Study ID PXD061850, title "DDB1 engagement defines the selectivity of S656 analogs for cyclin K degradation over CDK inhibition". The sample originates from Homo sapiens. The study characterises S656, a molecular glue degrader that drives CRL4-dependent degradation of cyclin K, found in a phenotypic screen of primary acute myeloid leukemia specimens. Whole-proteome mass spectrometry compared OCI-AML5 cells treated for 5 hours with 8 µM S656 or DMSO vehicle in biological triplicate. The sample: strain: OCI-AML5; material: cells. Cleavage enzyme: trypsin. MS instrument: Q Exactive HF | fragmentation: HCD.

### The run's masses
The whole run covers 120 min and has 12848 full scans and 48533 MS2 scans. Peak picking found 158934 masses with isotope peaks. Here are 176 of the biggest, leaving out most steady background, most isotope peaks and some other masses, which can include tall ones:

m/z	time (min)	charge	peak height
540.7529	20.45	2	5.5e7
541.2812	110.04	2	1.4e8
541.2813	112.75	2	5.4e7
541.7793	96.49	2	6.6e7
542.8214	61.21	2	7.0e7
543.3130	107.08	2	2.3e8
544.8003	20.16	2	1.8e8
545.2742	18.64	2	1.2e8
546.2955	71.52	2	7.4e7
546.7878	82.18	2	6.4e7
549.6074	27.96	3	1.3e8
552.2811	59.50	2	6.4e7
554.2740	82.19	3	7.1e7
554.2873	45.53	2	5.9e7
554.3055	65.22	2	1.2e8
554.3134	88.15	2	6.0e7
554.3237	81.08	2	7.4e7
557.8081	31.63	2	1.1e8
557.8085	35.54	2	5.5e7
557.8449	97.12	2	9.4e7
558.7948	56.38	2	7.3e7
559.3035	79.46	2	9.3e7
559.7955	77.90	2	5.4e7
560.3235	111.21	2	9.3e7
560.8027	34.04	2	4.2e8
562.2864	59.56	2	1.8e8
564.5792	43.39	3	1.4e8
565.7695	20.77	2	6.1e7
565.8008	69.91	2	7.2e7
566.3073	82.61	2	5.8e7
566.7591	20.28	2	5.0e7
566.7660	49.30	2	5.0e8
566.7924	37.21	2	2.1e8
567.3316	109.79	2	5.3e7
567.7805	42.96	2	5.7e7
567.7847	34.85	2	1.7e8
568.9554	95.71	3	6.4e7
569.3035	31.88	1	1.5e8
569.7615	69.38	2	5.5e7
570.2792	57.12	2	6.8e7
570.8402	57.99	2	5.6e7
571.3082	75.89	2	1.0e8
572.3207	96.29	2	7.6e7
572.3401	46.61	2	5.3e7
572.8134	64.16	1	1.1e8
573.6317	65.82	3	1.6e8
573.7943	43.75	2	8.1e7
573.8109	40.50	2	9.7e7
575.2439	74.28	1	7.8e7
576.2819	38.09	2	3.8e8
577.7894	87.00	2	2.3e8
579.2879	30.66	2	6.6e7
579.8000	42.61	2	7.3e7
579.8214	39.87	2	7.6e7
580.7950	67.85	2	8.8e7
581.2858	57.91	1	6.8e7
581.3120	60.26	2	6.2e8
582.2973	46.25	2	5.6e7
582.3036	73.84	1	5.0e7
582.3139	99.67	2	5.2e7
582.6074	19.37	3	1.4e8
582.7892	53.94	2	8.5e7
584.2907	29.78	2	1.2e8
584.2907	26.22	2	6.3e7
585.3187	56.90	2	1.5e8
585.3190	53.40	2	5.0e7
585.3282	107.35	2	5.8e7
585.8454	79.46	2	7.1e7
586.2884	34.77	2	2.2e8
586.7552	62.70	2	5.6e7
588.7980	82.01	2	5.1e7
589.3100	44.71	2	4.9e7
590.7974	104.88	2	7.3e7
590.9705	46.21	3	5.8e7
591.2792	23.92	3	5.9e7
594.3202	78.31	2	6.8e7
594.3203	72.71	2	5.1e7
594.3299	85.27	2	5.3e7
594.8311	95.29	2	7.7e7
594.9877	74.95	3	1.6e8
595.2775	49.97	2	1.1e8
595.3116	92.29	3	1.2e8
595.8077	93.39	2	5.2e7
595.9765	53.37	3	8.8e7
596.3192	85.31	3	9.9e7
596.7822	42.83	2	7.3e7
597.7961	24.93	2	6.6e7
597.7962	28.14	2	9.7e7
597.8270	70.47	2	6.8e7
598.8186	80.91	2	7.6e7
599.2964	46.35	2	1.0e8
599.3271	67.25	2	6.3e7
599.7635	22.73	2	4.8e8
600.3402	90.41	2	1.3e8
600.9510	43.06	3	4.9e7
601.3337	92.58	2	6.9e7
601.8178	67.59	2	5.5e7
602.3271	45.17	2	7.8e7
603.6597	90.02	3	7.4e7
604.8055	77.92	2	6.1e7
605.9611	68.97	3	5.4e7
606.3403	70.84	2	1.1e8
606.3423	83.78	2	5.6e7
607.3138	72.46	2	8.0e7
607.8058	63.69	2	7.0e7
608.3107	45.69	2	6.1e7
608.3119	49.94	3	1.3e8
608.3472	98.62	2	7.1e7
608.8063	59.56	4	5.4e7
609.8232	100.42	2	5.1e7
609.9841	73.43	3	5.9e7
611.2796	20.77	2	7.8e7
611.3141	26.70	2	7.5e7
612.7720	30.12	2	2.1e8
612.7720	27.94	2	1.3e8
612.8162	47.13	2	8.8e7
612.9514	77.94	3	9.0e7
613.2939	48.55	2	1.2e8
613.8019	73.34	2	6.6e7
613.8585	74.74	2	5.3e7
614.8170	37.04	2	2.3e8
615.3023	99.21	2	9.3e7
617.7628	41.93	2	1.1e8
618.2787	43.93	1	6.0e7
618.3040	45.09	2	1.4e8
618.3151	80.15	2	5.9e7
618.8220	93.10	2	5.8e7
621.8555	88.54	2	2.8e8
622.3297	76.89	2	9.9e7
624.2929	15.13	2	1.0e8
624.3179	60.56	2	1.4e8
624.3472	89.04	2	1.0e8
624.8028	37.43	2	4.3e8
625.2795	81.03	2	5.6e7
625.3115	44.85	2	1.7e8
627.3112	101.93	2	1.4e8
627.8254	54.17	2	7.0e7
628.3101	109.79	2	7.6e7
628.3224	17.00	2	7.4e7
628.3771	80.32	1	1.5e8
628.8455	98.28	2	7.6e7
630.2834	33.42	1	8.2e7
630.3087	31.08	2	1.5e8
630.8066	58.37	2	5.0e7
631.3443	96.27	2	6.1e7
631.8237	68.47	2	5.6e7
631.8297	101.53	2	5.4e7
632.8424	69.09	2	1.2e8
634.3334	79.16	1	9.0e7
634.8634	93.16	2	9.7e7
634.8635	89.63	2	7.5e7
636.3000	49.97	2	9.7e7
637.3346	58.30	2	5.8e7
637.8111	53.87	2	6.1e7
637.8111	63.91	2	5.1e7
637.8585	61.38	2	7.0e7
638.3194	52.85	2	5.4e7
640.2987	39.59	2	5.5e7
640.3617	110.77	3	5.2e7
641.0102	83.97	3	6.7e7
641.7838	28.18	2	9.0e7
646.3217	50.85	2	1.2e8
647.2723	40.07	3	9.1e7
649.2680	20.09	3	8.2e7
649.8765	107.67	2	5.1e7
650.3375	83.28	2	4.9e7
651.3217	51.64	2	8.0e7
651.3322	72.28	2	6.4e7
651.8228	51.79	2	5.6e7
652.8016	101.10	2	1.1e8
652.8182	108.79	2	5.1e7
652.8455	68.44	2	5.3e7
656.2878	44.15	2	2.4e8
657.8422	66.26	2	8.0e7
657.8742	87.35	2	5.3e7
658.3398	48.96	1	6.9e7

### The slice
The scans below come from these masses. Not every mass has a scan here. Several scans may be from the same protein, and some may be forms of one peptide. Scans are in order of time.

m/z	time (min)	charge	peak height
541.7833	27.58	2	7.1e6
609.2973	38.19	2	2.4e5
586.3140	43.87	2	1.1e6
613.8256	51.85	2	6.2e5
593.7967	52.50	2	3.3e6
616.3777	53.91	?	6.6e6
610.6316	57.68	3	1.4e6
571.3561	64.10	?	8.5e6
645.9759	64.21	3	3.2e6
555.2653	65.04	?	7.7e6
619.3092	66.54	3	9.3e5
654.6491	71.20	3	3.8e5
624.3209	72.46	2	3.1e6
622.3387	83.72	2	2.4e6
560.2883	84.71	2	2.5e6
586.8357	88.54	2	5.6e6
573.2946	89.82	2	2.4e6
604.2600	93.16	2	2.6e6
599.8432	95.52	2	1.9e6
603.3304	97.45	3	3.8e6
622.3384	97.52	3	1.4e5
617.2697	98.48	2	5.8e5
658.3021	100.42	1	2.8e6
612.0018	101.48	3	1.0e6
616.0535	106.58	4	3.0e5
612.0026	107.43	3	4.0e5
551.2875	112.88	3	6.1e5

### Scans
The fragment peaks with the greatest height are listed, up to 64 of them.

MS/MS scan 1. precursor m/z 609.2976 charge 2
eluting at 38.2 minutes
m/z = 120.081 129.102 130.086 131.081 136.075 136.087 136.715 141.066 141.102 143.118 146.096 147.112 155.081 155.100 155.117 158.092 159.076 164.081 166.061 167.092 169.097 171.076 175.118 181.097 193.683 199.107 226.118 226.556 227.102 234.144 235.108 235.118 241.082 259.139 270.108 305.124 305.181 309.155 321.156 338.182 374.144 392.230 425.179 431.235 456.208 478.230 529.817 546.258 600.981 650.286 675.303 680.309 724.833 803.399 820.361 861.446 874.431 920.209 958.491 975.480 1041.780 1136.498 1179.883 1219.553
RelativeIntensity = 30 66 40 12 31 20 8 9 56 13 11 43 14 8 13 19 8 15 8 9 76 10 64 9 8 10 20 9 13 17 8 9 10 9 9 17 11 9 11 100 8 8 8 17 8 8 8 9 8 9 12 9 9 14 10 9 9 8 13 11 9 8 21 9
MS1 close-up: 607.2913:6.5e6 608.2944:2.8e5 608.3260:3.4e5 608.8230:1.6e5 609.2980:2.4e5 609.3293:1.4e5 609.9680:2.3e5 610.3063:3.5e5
Proposed peptides: unidentified

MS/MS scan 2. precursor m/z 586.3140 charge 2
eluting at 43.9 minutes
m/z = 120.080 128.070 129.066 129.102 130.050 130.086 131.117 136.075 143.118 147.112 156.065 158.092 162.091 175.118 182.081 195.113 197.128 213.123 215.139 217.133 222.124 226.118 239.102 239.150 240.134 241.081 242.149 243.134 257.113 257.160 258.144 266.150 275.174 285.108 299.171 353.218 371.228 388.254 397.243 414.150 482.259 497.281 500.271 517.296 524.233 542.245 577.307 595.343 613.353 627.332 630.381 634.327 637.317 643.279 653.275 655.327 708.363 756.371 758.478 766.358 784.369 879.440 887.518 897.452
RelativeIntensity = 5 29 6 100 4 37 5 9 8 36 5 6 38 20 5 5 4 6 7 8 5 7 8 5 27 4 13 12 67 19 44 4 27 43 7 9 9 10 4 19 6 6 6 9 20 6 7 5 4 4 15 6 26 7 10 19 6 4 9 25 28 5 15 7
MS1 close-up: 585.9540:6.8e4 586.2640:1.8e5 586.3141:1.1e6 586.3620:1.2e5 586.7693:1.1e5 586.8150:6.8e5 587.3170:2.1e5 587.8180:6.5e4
Proposed peptides:
#1 [Delta:H(2)C(2)]-EEEKLELQK (confidence 90%)
Fragment ions: y1 at 147.112, y3 at 388.254, y4 at 517.296, y5 at 630.381, y6 at 758.478, y7 at 887.518, b1 at 156.065, b2 at 285.108, b3 at 414.150, b4 at 542.245, b5 at 655.327, b6 at 784.369, b7 at 897.452, y1-H2O at 129.102, y1-NH3 at 130.086, y2-H2O at 257.160, y2-NH3 at 258.144, y3-NH3 at 371.228, y4-NH3 at 500.271, y5-NH3 at 613.353, b4-H2O at 524.233, b5-H2O at 637.317, b6-H2O at 766.358, b7-H2O at 879.440, a1 at 128.070, a2 at 257.113, a5 at 627.332, a6 at 756.371, parent-H2O(2+) at 577.307, int LE-CO at 215.139, int LQ at 242.149, int LE at 243.134

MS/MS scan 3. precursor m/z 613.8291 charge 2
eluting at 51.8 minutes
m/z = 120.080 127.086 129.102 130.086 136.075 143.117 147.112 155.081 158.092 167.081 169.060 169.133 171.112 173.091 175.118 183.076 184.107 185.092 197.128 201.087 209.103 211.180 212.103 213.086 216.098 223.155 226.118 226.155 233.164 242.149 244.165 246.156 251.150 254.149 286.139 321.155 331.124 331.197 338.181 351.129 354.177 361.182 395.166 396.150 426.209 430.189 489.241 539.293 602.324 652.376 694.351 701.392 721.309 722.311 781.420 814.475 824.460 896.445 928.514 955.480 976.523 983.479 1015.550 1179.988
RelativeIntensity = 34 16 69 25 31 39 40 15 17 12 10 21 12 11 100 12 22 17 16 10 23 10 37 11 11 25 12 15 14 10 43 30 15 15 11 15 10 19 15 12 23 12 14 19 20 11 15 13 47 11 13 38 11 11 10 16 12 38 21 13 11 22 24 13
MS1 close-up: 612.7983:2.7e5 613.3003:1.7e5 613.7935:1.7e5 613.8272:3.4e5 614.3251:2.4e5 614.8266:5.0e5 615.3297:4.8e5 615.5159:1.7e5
Proposed peptides:
#1 [Delta:H(2)C(2)]-ANSNLVLQADR (confidence 85%)
Fragment ions: y1 at 175.118, y3 at 361.182, y4 at 489.241, y5 at 602.324, y6 at 701.392, y7 at 814.475, y8 at 928.514, y9 at 1015.550, b2 at 212.103, y1-NH3 at 158.092, b4-H2O at 395.166, b4-NH3 at 396.150, a2 at 184.107

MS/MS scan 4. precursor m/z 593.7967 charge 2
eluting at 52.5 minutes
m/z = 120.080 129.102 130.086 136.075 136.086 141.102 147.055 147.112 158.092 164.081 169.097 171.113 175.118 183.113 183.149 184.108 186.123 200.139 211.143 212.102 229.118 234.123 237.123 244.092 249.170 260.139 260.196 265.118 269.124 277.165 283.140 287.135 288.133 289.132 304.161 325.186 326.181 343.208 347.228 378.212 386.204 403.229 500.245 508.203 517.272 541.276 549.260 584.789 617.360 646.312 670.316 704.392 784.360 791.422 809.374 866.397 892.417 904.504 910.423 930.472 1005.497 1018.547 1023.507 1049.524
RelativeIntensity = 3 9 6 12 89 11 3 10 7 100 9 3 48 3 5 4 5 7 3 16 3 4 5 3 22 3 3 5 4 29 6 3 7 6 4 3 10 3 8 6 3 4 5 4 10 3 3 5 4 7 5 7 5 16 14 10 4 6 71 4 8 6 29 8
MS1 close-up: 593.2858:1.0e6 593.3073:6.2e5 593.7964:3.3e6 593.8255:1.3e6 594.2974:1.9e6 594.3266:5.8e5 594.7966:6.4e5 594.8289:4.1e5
Proposed peptides:
#1 [Delta:H(2)C(2)]-HLTYENVER (confidence 85%)
Fragment ions: y1 at 175.118, y2 at 304.161, y3 at 403.229, y4 at 517.272, y5 at 646.312, y6 at 809.374, y7 at 910.423, y8 at 1023.507, b1 at 164.081, b2 at 277.165, b3 at 378.212, b4 at 541.276, b5 at 670.316, b6 at 784.360, y1-NH3 at 158.092, y2-NH3 at 287.135, y3-NH3 at 386.204, y4-NH3 at 500.245, y7-H2O at 892.417, y8-H2O at 1005.497, b7-NH3 at 866.397, a1 at 136.086, a2 at 249.170, parent-H2O(2+) at 584.789, int VE at 229.118, int TY-CO at 237.123, int EN at 244.092, int TY at 265.118, int TYEN at 508.203, imm. Y at 136.075

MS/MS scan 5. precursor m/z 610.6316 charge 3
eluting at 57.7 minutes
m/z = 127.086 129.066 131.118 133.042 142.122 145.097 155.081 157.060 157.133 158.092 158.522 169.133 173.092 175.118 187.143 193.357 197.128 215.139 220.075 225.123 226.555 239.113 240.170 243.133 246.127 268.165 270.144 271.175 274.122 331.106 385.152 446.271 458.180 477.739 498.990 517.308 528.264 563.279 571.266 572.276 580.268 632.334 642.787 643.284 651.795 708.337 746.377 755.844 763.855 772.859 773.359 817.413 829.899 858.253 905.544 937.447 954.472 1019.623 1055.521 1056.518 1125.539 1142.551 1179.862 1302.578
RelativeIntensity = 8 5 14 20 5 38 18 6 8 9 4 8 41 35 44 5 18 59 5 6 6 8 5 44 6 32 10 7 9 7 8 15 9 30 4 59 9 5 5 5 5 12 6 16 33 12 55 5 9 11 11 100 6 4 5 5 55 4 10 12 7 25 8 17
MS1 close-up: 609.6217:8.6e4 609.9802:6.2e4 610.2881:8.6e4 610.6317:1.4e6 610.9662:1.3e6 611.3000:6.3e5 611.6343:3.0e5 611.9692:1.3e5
Proposed peptides:
#1 ATIELC[Carbamidomethyl]STHANDASALR (confidence 99%)
Fragment ions: y1 at 175.118, y4 at 446.271, y5 at 517.308, y6 at 632.334, y7 at 746.377, y8 at 817.413, y9 at 954.472, y9(2+) at 477.739, y10 at 1055.521, y10(2+) at 528.264, y11 at 1142.551, y12 at 1302.578, y12(2+) at 651.795, y13(2+) at 708.337, y14(2+) at 772.859, b2 at 173.092, y1-NH3 at 158.092, y2-NH3 at 271.175, y9-NH3 at 937.447, y12-H2O(2+) at 642.787, y12-NH3(2+) at 643.284, y14-H2O(2+) at 763.855, b2-H2O at 155.081, b3-H2O at 268.165, a2 at 145.097, int TI-CO at 187.143, int TI-H2O at 197.128, int TI at 215.139, int IE-H2O at 225.123, int TH at 239.113, int IE at 243.133, int LC[Carbamidomethyl]-CO at 246.127, int LC[Carbamidomethyl] at 274.122, imm. C(cam) at 133.042, y14(2+) M+1 at 773.359, y10 M+1 at 1056.518

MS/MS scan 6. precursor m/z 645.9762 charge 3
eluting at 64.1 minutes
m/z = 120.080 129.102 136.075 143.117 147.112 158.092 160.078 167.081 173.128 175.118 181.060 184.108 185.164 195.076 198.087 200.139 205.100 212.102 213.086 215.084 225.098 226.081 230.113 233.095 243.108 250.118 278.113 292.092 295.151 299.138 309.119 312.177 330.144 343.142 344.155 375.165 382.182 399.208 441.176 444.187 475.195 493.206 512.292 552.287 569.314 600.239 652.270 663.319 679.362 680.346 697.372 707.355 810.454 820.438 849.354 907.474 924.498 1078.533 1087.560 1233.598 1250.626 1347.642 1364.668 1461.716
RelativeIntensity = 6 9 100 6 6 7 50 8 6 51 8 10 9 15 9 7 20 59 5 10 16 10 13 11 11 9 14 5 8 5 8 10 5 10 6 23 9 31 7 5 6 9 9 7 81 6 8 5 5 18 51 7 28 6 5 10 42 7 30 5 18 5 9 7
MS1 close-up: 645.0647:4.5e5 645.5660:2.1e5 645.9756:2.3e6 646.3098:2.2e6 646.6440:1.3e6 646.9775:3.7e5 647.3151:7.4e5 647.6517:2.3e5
Proposed peptides:
#1 MTQNPNYYNLQGISHR (confidence 99%)
Fragment ions: y1 at 175.118, y2 at 312.177, y3 at 399.208, y4 at 512.292, y5 at 569.314, y6 at 697.372, y7 at 810.454, y8 at 924.498, y9 at 1087.560, y10 at 1250.626, y11 at 1364.668, y12 at 1461.716, b2 at 233.095, b4 at 475.195, b7 at 849.354, y1-NH3 at 158.092, y2-NH3 at 295.151, y3-NH3 at 382.182, y5-NH3 at 552.287, y6-H2O at 679.362, y6-NH3 at 680.346, y8-NH3 at 907.474, y10-NH3 at 1233.598, y11-NH3 at 1347.642, b2-H2O at 215.084, b3-H2O at 343.142, a2 at 205.100, int NP-CO at 184.108, int NP at 212.102, int SH at 225.098, int TQ at 230.113, int QN at 243.108, int NY-CO at 250.118, int NY at 278.113, int TQN at 344.155, int PNY at 375.165, int NYY at 441.176, int PNYYN at 652.270, imm. Y at 136.075

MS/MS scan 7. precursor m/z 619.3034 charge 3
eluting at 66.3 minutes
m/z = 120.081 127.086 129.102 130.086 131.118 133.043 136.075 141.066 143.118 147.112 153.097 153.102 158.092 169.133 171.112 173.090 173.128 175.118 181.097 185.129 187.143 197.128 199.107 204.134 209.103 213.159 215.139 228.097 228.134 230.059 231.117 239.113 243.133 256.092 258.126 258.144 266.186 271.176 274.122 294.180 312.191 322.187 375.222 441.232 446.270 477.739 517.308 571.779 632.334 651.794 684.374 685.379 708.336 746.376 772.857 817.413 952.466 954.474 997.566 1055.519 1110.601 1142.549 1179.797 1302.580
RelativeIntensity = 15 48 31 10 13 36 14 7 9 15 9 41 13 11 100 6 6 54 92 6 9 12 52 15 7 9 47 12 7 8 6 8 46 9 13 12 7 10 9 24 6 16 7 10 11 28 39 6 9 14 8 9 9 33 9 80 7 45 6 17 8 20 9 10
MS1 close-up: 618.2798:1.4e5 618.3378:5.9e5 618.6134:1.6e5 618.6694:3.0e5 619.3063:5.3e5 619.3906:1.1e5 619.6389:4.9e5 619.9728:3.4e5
Against scan 5, this peptide measures about 26.02 Da heavier. The peaks in common include that scan's y9, y9(2+), y10, y11, y12, y12(2+), y13(2+) and y14(2+). Shifted by that mass: scan 5's b2 to 199.107.
Proposed peptides:
#1 [Delta:H(2)C(2)]-ATIELC[Carbamidomethyl]STHANDASALR (confidence 85%)
Fragment ions: y1 at 175.118, y4 at 446.270, y5 at 517.308, y6 at 632.334, y7 at 746.376, y8 at 817.413, y9 at 954.474, y9(2+) at 477.739, y10 at 1055.519, y11 at 1142.549, y11(2+) at 571.779, y12 at 1302.580, y12(2+) at 651.794, y13(2+) at 708.336, y14(2+) at 772.857, b2 at 199.107, b3 at 312.191, b4 at 441.232, y1-NH3 at 158.092, y2-NH3 at 271.176, b2-H2O at 181.097, b3-H2O at 294.180, a2 at 171.112, int AL at 185.129, int TI-CO at 187.143, int TI-H2O at 197.128, int HA at 209.103, int TI at 215.139, int TH at 239.113, int IE at 243.133, int LC[Carbamidomethyl] at 274.122, imm. C(cam) at 133.043

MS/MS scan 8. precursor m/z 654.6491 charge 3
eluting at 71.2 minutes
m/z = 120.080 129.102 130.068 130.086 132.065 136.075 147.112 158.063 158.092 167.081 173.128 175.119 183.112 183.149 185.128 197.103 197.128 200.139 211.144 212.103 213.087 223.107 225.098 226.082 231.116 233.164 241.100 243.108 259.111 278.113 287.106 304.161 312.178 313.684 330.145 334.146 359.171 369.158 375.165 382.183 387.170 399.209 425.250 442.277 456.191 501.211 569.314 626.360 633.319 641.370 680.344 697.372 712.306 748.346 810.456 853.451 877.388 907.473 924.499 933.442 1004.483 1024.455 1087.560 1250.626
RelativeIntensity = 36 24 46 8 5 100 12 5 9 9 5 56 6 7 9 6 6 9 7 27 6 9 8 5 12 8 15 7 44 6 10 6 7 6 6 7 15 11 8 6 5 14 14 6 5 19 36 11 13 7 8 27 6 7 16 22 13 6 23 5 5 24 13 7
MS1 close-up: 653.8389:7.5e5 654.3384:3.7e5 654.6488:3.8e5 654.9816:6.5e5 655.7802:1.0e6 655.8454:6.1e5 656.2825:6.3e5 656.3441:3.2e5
Against scan 6, this peptide measures about 26.02 Da heavier. Shared peaks include scan 6's y2, y3, y5, y6, y7, y8, y9 and y10. Moved by the same mass: scan 6's b2 to 259.111, b4 to 501.211.
Proposed peptides:
#1 [Delta:H(2)C(2)]-MTQNPNYYNLQGISHR (confidence 90%)
Fragment ions: y1 at 175.119, y2 at 312.178, y3 at 399.209, y5 at 569.314, y6 at 697.372, y7 at 810.456, y8 at 924.499, y9 at 1087.560, y10 at 1250.626, b1 at 158.063, b2 at 259.111, b3 at 387.170, b4 at 501.211, b6 at 712.306, y1-NH3 at 158.092, y3-NH3 at 382.183, y6-NH3 at 680.344, y8-NH3 at 907.473, b2-H2O at 241.100, b3-H2O at 369.158, a1 at 130.068, a2 at 231.116, a3 at 359.171, int SH-CO at 197.103, int NP at 212.103, int SH at 225.098, int QN at 243.108, int NY at 278.113, int PNY at 375.165, imm. Y at 136.075

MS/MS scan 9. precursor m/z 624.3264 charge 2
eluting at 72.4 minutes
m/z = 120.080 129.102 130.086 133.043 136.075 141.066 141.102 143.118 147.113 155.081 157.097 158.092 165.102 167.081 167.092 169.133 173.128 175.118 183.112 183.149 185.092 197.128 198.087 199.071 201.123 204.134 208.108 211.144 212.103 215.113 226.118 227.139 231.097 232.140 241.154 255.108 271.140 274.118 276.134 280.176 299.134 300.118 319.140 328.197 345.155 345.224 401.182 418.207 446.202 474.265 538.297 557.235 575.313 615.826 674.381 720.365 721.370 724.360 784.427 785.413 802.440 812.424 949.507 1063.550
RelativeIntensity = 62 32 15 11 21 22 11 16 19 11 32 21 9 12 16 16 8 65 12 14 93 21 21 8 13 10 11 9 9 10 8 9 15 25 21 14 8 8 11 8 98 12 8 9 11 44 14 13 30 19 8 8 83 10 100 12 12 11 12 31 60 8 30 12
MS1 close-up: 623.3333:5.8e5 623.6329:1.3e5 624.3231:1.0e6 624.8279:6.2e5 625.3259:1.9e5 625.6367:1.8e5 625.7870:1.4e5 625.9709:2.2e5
Proposed peptides:
#1 [Delta:H(2)C(2)]-TGNFQVTELGR (confidence 90%)
Fragment ions: y1 at 175.118, y2 at 232.140, y3 at 345.224, y4 at 474.265, y5 at 575.313, y6 at 674.381, y7 at 802.440, y8 at 949.507, y9 at 1063.550, b2 at 185.092, b3 at 299.134, b4 at 446.202, y1-NH3 at 158.092, y2-NH3 at 215.113, y3-NH3 at 328.197, y7-H2O at 784.427, y7-NH3 at 785.413, b2-H2O at 167.081, b5-NH3 at 557.235, a2 at 157.097, a3 at 271.140, a4 at 418.207, int VT-CO at 173.128, int VT-H2O at 183.112, int VT at 201.123, int TE at 231.097, int FQ at 276.134, int GNF at 319.140, imm. F at 120.080

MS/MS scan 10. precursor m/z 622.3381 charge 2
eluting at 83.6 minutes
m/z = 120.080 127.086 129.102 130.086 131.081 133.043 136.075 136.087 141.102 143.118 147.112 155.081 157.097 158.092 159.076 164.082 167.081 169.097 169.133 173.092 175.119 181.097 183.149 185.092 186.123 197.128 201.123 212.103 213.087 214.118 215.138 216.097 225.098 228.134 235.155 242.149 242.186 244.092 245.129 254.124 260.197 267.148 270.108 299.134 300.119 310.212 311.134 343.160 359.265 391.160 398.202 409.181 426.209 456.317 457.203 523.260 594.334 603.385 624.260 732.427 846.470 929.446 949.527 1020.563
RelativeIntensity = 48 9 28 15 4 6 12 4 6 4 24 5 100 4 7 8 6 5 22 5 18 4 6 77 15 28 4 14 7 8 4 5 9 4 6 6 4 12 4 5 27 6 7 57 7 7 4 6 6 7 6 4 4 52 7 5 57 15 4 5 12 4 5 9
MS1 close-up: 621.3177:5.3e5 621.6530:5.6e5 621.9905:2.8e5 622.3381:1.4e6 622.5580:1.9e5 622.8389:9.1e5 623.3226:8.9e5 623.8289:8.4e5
Proposed peptides:
#1 [Delta:H(2)C(2)]-SANVNEFPVLK (confidence 90%)
Fragment ions: y1 at 147.112, y2 at 260.197, y3 at 359.265, y4 at 456.317, y5 at 603.385, y6 at 732.427, y7 at 846.470, b2 at 185.092, b3 at 299.134, b4 at 398.202, y1-H2O at 129.102, y1-NH3 at 130.086, y2-H2O at 242.186, b2-H2O at 167.081, b6-NH3 at 624.260, a2 at 157.097, int PV-CO at 169.133, int NV-CO at 186.123, int PV at 197.128, int NV at 214.118, int NE-CO at 216.097, int NE at 244.092, int FP at 245.129, int PVL at 310.212, int VNE at 343.160, int NEF at 391.160, int NVNE at 457.203, imm. F at 120.080

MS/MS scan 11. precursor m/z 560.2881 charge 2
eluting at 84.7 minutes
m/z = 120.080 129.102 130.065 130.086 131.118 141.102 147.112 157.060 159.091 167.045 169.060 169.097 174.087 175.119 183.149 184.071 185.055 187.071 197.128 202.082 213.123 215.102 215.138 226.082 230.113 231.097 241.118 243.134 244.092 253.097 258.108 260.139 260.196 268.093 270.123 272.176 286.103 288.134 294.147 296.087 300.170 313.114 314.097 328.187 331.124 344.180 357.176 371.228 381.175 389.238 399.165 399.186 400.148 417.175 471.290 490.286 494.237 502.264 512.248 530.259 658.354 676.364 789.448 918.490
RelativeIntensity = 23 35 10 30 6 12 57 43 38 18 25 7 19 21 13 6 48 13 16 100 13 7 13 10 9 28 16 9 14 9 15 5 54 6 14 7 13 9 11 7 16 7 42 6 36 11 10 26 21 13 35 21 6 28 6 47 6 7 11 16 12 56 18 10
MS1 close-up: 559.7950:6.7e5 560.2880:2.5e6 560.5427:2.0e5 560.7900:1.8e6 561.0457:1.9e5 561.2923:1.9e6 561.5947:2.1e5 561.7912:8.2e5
Proposed peptides:
#1 SNELWTEIK (confidence 99%)
Fragment ions: y1 at 147.112, y2 at 260.196, y3 at 389.238, y4 at 490.286, y5 at 676.364, y6 at 789.448, y7 at 918.490, b2 at 202.082, b3 at 331.124, y1-H2O at 129.102, y1-NH3 at 130.086, y3-H2O at 371.228, y5-H2O at 658.354, b2-H2O at 184.071, b2-NH3 at 185.055, b3-H2O at 313.114, b3-NH3 at 314.097, a2 at 174.087, int EL-CO at 215.138, int NE-H2O at 226.082, int TE at 231.097, int EL at 243.134, int NE at 244.092, int WT-CO at 260.139, int WT-H2O at 270.123, int LW-CO at 272.176, int WT at 288.134, int LW at 300.170, int TEI at 344.180, int NEL at 357.176, int WTE-H2O at 399.165, int WTE at 417.175, int ELWT at 530.259, imm. W at 159.091

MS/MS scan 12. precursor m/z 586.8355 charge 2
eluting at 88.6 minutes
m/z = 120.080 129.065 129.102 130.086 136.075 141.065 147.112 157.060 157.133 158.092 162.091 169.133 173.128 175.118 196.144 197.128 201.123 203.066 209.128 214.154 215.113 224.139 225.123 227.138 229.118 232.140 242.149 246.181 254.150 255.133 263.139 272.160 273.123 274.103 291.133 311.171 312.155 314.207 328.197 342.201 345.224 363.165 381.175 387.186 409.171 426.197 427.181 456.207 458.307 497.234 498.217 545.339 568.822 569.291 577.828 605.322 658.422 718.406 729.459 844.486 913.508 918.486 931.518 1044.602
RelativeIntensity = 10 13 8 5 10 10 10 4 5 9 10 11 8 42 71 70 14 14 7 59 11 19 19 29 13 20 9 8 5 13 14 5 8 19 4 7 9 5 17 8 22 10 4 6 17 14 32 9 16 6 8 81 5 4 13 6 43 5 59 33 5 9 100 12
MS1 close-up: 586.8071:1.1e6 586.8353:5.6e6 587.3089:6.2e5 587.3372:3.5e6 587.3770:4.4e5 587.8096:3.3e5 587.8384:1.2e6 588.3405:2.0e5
Proposed peptides:
#1 QLSDAISIIGR (confidence 99%)
Fragment ions: y1 at 175.118, y2 at 232.140, y3 at 345.224, y4 at 458.307, y5 at 545.339, y6 at 658.422, y7 at 729.459, y8 at 844.486, y9 at 931.518, y10 at 1044.602, b2 at 242.149, y1-NH3 at 158.092, y2-NH3 at 215.113, y3-NH3 at 328.197, y9-H2O at 913.508, b2-H2O at 224.139, b2-NH3 at 225.123, b3-H2O at 311.171, b3-NH3 at 312.155, b4-H2O at 426.197, b4-NH3 at 427.181, b5-H2O at 497.234, b5-NH3 at 498.217, a2 at 214.154, parent-H2O(2+) at 577.828, int LS-CO at 173.128, int LS at 201.123, int SD at 203.066, int AIS-H2O at 254.150, int AIS at 272.160, int SDA at 274.103, int ISI at 314.207, int LSDA at 387.186

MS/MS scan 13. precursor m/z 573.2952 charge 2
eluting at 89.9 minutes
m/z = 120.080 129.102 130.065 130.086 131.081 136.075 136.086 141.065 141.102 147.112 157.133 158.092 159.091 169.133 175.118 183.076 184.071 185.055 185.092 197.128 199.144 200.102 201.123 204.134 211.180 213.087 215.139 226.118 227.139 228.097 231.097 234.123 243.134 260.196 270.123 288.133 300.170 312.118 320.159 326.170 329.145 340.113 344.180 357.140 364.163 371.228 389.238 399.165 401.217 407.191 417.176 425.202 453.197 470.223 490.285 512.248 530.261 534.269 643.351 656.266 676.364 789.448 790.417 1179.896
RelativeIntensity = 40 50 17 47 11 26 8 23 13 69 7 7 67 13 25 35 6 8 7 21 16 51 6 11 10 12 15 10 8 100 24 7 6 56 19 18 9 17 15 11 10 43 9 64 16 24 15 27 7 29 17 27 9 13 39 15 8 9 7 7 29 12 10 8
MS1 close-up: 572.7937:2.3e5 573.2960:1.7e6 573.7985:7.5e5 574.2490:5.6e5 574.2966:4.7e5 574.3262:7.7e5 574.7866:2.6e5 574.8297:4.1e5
Compared with scan 11, this peptide measures about 26.01 Da heavier. Recurring here: that scan's y1, y2, y3, y4, y5 and y6. Moved by the same mass: that scan's b2 to 228.097, b3 to 357.140.
Proposed peptides:
#1 [Delta:H(2)C(2)]-SNELWTEIK (confidence 85%)
Fragment ions: y1 at 147.112, y2 at 260.196, y3 at 389.238, y4 at 490.285, y5 at 676.364, y6 at 789.448, b2 at 228.097, b3 at 357.140, b4 at 470.223, y1-H2O at 129.102, y1-NH3 at 130.086, y3-H2O at 371.228, b3-NH3 at 340.113, b4-NH3 at 453.197, a2 at 200.102, a3 at 329.145, int TE-H2O at 213.087, int EL-CO at 215.139, int TE at 231.097, int EL at 243.134, int WT-H2O at 270.123, int WT at 288.133, int LW at 300.170, int TEI-H2O at 326.170, int TEI at 344.180, int WTE-H2O at 399.165, int LWT at 401.217, int WTE at 417.176, int ELWT at 530.261, imm. W at 159.091

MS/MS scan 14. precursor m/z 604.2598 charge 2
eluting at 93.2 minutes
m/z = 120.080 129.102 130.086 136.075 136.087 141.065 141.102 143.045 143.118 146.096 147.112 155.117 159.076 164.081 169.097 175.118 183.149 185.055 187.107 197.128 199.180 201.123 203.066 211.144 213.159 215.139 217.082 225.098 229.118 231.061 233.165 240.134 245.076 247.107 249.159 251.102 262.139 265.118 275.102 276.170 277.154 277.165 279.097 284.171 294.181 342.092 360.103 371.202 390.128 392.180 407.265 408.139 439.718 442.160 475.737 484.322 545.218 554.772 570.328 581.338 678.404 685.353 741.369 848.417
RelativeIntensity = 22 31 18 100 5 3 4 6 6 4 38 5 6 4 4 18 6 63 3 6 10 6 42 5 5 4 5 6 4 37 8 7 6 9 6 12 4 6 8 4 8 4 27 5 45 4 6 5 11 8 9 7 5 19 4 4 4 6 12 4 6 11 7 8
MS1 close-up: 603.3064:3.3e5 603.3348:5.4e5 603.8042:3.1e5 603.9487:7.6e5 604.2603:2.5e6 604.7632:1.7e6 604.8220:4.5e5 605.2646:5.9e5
Proposed peptides:
#1 DDEYDYLFK (confidence 99%)
Fragment ions: y1 at 147.112, y2 at 294.181, y3 at 407.265, y4 at 570.328, y5 at 685.353, y6 at 848.417, b2 at 231.061, b3 at 360.103, y1-H2O at 129.102, y1-NH3 at 130.086, y2-H2O at 276.170, y2-NH3 at 277.154, b3-H2O at 342.092, a2 at 203.066, int DE-CO at 217.082, int DE at 245.076, int YD-CO at 251.102, int YD at 279.097, int DEY-H2O at 390.128, int DYL at 392.180, int DEY at 408.139, int YDY at 442.160, imm. F at 120.080, imm. Y at 136.075

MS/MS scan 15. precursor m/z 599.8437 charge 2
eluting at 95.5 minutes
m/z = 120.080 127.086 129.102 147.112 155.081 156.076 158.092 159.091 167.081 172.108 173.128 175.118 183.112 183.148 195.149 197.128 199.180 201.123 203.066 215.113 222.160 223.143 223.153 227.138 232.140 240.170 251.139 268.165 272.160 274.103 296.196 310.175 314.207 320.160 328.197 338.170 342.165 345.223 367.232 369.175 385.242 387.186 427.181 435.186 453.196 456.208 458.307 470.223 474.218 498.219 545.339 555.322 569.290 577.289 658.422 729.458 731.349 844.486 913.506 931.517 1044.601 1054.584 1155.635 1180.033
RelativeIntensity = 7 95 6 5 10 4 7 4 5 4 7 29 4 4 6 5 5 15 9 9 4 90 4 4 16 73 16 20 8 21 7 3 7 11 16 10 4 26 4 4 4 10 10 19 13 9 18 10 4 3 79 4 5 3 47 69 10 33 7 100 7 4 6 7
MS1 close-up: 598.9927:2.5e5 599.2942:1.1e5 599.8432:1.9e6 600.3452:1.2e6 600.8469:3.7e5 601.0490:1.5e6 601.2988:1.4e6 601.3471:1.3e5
Compared with scan 12, the neutral mass is about 26.02 Da heavier. Recurring here: that scan's y3, y4, y5, y6, y7, y8, y9 and y10. Moved by the same mass: scan 12's b2 to 268.165.
Proposed peptides:
#1 [Delta:H(2)C(2)]-QLSDAISIIGR (confidence 90%)
Fragment ions: y1 at 175.118, y2 at 232.140, y3 at 345.223, y4 at 458.307, y5 at 545.339, y6 at 658.422, y7 at 729.458, y8 at 844.486, y9 at 931.517, y10 at 1044.601, b1 at 155.081, b2 at 268.165, b4 at 470.223, y1-NH3 at 158.092, y2-NH3 at 215.113, y3-NH3 at 328.197, y9-H2O at 913.506, b2-NH3 at 251.139, b3-NH3 at 338.170, b4-NH3 at 453.196, a1 at 127.086, a2 at 240.170, int LS-CO at 173.128, int LS-H2O at 183.112, int LS at 201.123, int SD at 203.066, int AIS at 272.160, int SDA at 274.103, int ISI-H2O at 296.196, int ISI at 314.207, int AISI at 385.242, int LSDA at 387.186

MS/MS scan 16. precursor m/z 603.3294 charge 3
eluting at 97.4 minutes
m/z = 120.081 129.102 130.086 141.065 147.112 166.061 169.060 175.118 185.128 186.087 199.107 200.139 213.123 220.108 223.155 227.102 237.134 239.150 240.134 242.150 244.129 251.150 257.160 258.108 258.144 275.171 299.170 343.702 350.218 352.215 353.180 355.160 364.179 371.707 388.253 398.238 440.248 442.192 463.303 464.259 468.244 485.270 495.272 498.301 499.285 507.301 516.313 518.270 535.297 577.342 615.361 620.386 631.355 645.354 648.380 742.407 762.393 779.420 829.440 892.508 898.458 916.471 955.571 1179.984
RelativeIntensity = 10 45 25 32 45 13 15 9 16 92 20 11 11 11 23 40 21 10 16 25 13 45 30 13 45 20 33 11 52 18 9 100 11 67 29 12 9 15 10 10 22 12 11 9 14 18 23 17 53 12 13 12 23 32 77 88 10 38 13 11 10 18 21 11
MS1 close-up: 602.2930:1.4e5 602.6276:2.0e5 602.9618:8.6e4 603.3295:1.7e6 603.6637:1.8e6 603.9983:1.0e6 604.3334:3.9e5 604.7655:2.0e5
Proposed peptides:
#1 ANIVHLMLSSPEQIQK (confidence 99%)
Fragment ions: y1 at 147.112, y2 at 275.171, y3 at 388.253, y4 at 516.313, y5 at 645.354, y6 at 742.407, y6(2+) at 371.707, y7 at 829.440, y8 at 916.471, b2 at 186.087, b3 at 299.170, b4 at 398.238, b5 at 535.297, b6 at 648.380, b7 at 779.420, b8 at 892.508, y1-H2O at 129.102, y1-NH3 at 130.086, y2-H2O at 257.160, y2-NH3 at 258.144, y4-H2O at 498.301, y4-NH3 at 499.285, y8-H2O at 898.458, b2-NH3 at 169.060, b5-NH3 at 518.270, b6-NH3 at 631.355, b7-NH3 at 762.393, a5 at 507.301, a6 at 620.386, int PE-CO at 199.107, int HL-CO at 223.155, int PE at 227.102, int VH at 237.134, int QI at 242.150, int HL at 251.150, int EQ at 258.108, int IVH at 350.218, int PEQ at 355.160, int SPEQ at 442.192, int IVHL at 463.303, int NIVH at 464.259, int PEQI at 468.244, int HLML at 495.272

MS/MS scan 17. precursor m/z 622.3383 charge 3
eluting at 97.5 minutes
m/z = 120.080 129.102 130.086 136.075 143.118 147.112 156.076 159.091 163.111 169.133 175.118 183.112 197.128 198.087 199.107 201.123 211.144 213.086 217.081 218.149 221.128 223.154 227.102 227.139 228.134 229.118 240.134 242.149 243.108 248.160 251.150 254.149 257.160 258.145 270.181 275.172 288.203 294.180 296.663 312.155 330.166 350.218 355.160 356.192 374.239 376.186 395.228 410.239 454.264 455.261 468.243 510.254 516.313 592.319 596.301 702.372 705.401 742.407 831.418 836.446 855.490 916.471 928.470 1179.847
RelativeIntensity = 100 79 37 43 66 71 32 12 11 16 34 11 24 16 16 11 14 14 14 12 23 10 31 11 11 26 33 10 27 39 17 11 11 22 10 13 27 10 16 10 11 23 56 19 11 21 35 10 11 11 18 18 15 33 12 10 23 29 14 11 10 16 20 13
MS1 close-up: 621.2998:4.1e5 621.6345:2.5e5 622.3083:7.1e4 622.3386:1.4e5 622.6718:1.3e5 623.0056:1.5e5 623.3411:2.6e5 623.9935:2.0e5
Against scan 16, this peptide measures about 57.03 Da heavier. The peaks in common include that scan's y1, y2, y4, y6 and y8. Shifted by that mass: that scan's b2 to 243.108, b3 to 356.192, b4 to 455.261, b5 to 592.319, b6 to 705.401.
Proposed peptides:
#1 [Carbamidomethyl]-ANIVHLMLSSPEQIQK (confidence 75%)
Fragment ions: y1 at 147.112, y2 at 275.172, y4 at 516.313, y6 at 742.407, y8 at 916.471, b2 at 243.108, b3 at 356.192, b4 at 455.261, b5 at 592.319, b5(2+) at 296.663, b6 at 705.401, b7 at 836.446, y1-H2O at 129.102, y1-NH3 at 130.086, y2-H2O at 257.160, y2-NH3 at 258.145, int IVH at 350.218, int PEQ at 355.160, int PEQI at 468.243, int PEQIQ at 596.301

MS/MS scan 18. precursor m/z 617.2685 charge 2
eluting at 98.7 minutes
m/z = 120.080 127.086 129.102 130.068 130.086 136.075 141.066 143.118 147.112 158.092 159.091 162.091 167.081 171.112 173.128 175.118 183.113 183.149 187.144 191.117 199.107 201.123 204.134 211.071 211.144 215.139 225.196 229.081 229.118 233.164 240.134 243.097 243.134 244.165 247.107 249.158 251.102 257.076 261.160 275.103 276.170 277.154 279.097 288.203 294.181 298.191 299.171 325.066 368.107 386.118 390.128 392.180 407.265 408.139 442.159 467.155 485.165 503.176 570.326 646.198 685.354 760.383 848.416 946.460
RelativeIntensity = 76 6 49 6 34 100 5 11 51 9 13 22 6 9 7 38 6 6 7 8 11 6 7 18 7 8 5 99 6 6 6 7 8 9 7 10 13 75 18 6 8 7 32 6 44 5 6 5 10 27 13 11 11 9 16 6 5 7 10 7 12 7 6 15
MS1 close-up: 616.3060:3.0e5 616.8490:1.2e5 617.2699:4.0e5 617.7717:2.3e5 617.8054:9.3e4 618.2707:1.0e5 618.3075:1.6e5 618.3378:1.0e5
Relative to scan 14, the neutral mass is about 26.02 Da heavier. The peaks in common include that scan's y1, y2, y3, y4, y5 and y6. Moved by the same mass: that scan's b2 to 257.076, b3 to 386.118.
Proposed peptides:
#1 [Delta:H(2)C(2)]-DDEYDYLFK (confidence 80%)
Fragment ions: y1 at 147.112, y2 at 294.181, y3 at 407.265, y4 at 570.326, y5 at 685.354, y6 at 848.416, b2 at 257.076, b3 at 386.118, y1-H2O at 129.102, y1-NH3 at 130.086, y2-H2O at 276.170, y2-NH3 at 277.154, b3-H2O at 368.107, b5-H2O at 646.198, a2 at 229.081, int LF-CO at 233.164, int YD-CO at 251.102, int LF at 261.160, int YD at 279.097, int DEY-H2O at 390.128, int DYL at 392.180, int DEY at 408.139, int YDY at 442.159, imm. F at 120.080, imm. Y at 136.075

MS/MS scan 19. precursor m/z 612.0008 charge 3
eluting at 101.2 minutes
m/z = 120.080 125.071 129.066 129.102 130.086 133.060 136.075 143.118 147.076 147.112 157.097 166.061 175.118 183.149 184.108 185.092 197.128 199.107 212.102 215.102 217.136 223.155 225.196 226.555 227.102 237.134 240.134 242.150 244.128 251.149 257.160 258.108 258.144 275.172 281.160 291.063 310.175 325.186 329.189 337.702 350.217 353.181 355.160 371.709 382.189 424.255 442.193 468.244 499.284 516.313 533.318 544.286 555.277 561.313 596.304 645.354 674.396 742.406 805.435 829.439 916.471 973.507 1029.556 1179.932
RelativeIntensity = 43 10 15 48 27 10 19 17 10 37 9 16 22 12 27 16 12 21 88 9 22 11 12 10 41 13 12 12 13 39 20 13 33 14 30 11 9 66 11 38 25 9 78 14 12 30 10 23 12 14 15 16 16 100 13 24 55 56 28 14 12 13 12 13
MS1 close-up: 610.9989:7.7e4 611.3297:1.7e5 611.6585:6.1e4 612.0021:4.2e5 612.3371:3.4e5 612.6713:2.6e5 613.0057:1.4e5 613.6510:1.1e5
Relative to scan 16, this peptide measures about 26.01 Da heavier. The peaks in common include that scan's y1, y2, y4, y5, y6, y6(2+), y7 and y8. Shifted by that mass: scan 16's b2 to 212.102, b3 to 325.186, b4 to 424.255, b5 to 561.313, b6 to 674.396.
Proposed peptides:
#1 [Delta:H(2)C(2)]-ANIVHLMLSSPEQIQK (confidence 90%)
Fragment ions: y1 at 147.112, y2 at 275.172, y4 at 516.313, y5 at 645.354, y6 at 742.406, y6(2+) at 371.709, y7 at 829.439, y8 at 916.471, y9 at 1029.556, b2 at 212.102, b3 at 325.186, b4 at 424.255, b5 at 561.313, b5(2+) at 281.160, b6 at 674.396, b6(2+) at 337.702, b7 at 805.435, y1-H2O at 129.102, y1-NH3 at 130.086, y2-H2O at 257.160, y2-NH3 at 258.144, y4-NH3 at 499.284, b5-NH3 at 544.286, b6-NH3(2+) at 329.189, a2 at 184.108, a5 at 533.318, int SP-CO at 157.097, int SP at 185.092, int PE-CO at 199.107, int HL-CO at 223.155, int PE at 227.102, int VH at 237.134, int QI at 242.150, int HL at 251.149, int EQ at 258.108, int IVH at 350.217, int PEQ at 355.160, int HLM at 382.189, int SPEQ at 442.193, int PEQI at 468.244, int PEQIQ at 596.304

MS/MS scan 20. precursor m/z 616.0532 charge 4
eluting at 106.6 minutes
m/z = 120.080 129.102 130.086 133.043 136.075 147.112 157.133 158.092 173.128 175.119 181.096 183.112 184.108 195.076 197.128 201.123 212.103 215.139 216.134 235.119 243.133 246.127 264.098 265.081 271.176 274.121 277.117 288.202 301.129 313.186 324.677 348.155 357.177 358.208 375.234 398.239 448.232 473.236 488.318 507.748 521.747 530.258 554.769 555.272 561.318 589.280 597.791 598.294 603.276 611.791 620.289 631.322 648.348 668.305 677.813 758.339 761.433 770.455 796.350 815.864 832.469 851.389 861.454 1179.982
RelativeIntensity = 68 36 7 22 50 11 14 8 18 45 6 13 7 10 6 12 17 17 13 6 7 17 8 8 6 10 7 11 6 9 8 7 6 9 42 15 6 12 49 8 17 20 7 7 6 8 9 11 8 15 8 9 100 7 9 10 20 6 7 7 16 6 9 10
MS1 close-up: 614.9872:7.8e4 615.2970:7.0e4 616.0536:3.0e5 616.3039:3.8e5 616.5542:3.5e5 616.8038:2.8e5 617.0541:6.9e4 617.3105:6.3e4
Proposed peptides:
#1 NPSKPHFNHYMFEAIC[Carbamidomethyl]LSIR (confidence 99%)
Fragment ions: y1 at 175.119, y2 at 288.202, y3 at 375.234, y4 at 488.318, y5 at 648.348, y5(2+) at 324.677, y6 at 761.433, y7 at 832.469, b2 at 212.103, b9(2+) at 530.258, b10(2+) at 611.791, y1-NH3 at 158.092, y2-NH3 at 271.176, y3-NH3 at 358.208, y5-NH3 at 631.322, b2-NH3 at 195.076, b9-NH3(2+) at 521.747, b10-NH3(2+) at 603.276, b11-H2O(2+) at 668.305, a2 at 184.108, int LS-CO at 173.128, int LS-H2O at 183.112, int LS at 201.123, int SK at 216.134, int PH at 235.119, int IC[Carbamidomethyl]-CO at 246.127, int IC[Carbamidomethyl] at 274.121, int FE at 277.117, int HY at 301.129, int PSK at 313.186, int FEA at 348.155, int PHFNHY at 796.350, imm. F at 120.080, imm. C(cam) at 133.043, imm. Y at 136.075

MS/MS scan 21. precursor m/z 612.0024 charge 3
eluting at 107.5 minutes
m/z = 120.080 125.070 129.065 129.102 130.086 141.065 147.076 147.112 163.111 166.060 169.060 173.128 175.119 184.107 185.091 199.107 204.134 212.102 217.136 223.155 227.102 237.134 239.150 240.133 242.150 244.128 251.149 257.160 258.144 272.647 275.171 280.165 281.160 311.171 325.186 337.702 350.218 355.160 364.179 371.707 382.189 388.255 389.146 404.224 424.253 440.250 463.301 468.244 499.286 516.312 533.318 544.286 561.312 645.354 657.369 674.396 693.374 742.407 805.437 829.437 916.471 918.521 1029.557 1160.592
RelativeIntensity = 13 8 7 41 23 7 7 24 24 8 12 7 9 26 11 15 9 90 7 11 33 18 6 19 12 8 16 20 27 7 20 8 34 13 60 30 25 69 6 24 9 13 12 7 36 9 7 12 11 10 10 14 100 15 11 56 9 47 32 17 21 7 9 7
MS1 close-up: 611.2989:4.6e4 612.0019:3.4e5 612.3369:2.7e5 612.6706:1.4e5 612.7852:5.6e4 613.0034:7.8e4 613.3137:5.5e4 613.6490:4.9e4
The same precursor as scan 19, but 6 min later. Recurring here: scan 19's y2, y4, y5, y6, y6(2+), y7, y8 and y9.
Proposed peptides:
#1 [Delta:H(2)C(2)]-ANIVHLMLSSPEQIQK (confidence 90%)
Fragment ions: y1 at 147.112, y2 at 275.171, y3 at 388.255, y4 at 516.312, y5 at 645.354, y6 at 742.407, y6(2+) at 371.707, y7 at 829.437, y8 at 916.471, y9 at 1029.557, y10 at 1160.592, b2 at 212.102, b3 at 325.186, b4 at 424.253, b5 at 561.312, b5(2+) at 281.160, b6 at 674.396, b6(2+) at 337.702, b7 at 805.437, b8 at 918.521, y1-H2O at 129.102, y1-NH3 at 130.086, y2-H2O at 257.160, y2-NH3 at 258.144, y4-NH3 at 499.286, b5-NH3 at 544.286, b5-NH3(2+) at 272.647, b6-NH3 at 657.369, a2 at 184.107, a5 at 533.318, int SP at 185.091, int PE-CO at 199.107, int HL-CO at 223.155, int PE at 227.102, int VH at 237.134, int QI at 242.150, int HL at 251.149, int IVH at 350.218, int PEQ at 355.160, int HLM at 382.189, int IVHL at 463.301, int PEQI at 468.244

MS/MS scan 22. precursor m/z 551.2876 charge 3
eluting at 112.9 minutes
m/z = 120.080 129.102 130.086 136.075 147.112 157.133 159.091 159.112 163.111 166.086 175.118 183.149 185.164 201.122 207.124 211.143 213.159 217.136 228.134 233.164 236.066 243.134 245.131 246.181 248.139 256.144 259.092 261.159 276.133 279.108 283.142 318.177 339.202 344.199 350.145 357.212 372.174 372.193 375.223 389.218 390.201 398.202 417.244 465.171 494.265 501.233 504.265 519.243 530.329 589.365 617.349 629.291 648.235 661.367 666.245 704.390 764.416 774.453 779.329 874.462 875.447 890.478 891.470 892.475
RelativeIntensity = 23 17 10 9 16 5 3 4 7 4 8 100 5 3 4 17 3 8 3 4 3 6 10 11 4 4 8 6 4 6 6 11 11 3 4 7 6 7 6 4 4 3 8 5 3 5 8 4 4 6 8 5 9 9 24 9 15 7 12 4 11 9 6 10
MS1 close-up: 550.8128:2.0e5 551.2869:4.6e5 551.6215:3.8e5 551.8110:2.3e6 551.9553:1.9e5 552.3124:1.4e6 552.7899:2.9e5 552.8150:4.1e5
Proposed peptides:
#1 [Delta:H(2)C(2)]-DHADSNIVIMLVGNK (confidence 90%)
Fragment ions: y1 at 147.112, y3 at 318.177, y4 at 417.244, y5 at 530.329, y6 at 661.367, y7 at 774.453, b2 at 279.108, b3 at 350.145, b4 at 465.171, b6 at 666.245, b7 at 779.329, y1-H2O at 129.102, y1-NH3 at 130.086, b6-H2O at 648.235, int VIM at 344.199

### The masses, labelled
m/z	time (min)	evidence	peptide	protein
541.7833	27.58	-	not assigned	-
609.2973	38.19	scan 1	not assigned	-
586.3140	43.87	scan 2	[Delta:H(2)C(2)]-EEEKLELQK	SNRNP200
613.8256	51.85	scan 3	[Delta:H(2)C(2)]-ANSNLVLQADR	SNRNP200
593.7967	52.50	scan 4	[Delta:H(2)C(2)]-HLTYENVER	RAB11B (or a close relative)
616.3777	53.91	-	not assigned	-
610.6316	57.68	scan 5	ATIELC[Carbamidomethyl]STHANDASALR	CSE1L
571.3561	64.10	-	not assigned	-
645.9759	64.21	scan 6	MTQNPNYYNLQGISHR	SNRNP200
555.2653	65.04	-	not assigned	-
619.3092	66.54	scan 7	[Delta:H(2)C(2)]-ATIELC[Carbamidomethyl]STHANDASALR	CSE1L
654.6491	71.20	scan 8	[Delta:H(2)C(2)]-MTQNPNYYNLQGISHR	SNRNP200
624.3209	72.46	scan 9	[Delta:H(2)C(2)]-TGNFQVTELGR	SNRNP200
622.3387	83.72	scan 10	[Delta:H(2)C(2)]-SANVNEFPVLK	CSE1L
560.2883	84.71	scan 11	SNELWTEIK	CSE1L
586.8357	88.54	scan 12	QLSDAISIIGR	CSE1L
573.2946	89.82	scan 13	[Delta:H(2)C(2)]-SNELWTEIK	CSE1L
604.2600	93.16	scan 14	DDEYDYLFK	RAB11B (or a close relative)
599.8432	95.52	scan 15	[Delta:H(2)C(2)]-QLSDAISIIGR	CSE1L
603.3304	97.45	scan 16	ANIVHLMLSSPEQIQK	CSE1L
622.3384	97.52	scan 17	[Carbamidomethyl]-ANIVHLMLSSPEQIQK (uncertain)	CSE1L, if the peptide is right
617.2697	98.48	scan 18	[Delta:H(2)C(2)]-DDEYDYLFK (uncertain)	RAB11B (or a close relative), if the peptide is right
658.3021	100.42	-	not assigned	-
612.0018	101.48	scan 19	[Delta:H(2)C(2)]-ANIVHLMLSSPEQIQK	CSE1L
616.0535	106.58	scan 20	NPSKPHFNHYMFEAIC[Carbamidomethyl]LSIR	CSE1L
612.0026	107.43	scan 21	[Delta:H(2)C(2)]-ANIVHLMLSSPEQIQK	CSE1L
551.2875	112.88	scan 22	[Delta:H(2)C(2)]-DHADSNIVIMLVGNK	RAB11B (or a close relative)

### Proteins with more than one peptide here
- Scans 2, 3, 6, 8 and 9: 4 peptides of U5 small nuclear ribonucleoprotein 200 kDa helicase (SNRNP200, O75643). These scans cover residues 15-25, 976-986, 1031-1039 and 1764-1779 of its 2136 residues.
- Scans 4, 14 and 22: 3 peptides of Ras-related protein Rab-11B (RAB11B, Q15907). These scans cover residues 5-13, 96-104 and 111-125 of its 218 residues. Each could also come from a close relative. Scan 18 may belong here too.
- Scans 5, 7, 10, 11, 12, 13, 15, 16, 19, 20 and 21: 6 peptides of Exportin-2 (CSE1L, P55060). These scans cover residues 94-120, 166-174, 190-206, 471-481 and 608-627 of its 971 residues. Scan 17 may belong here too.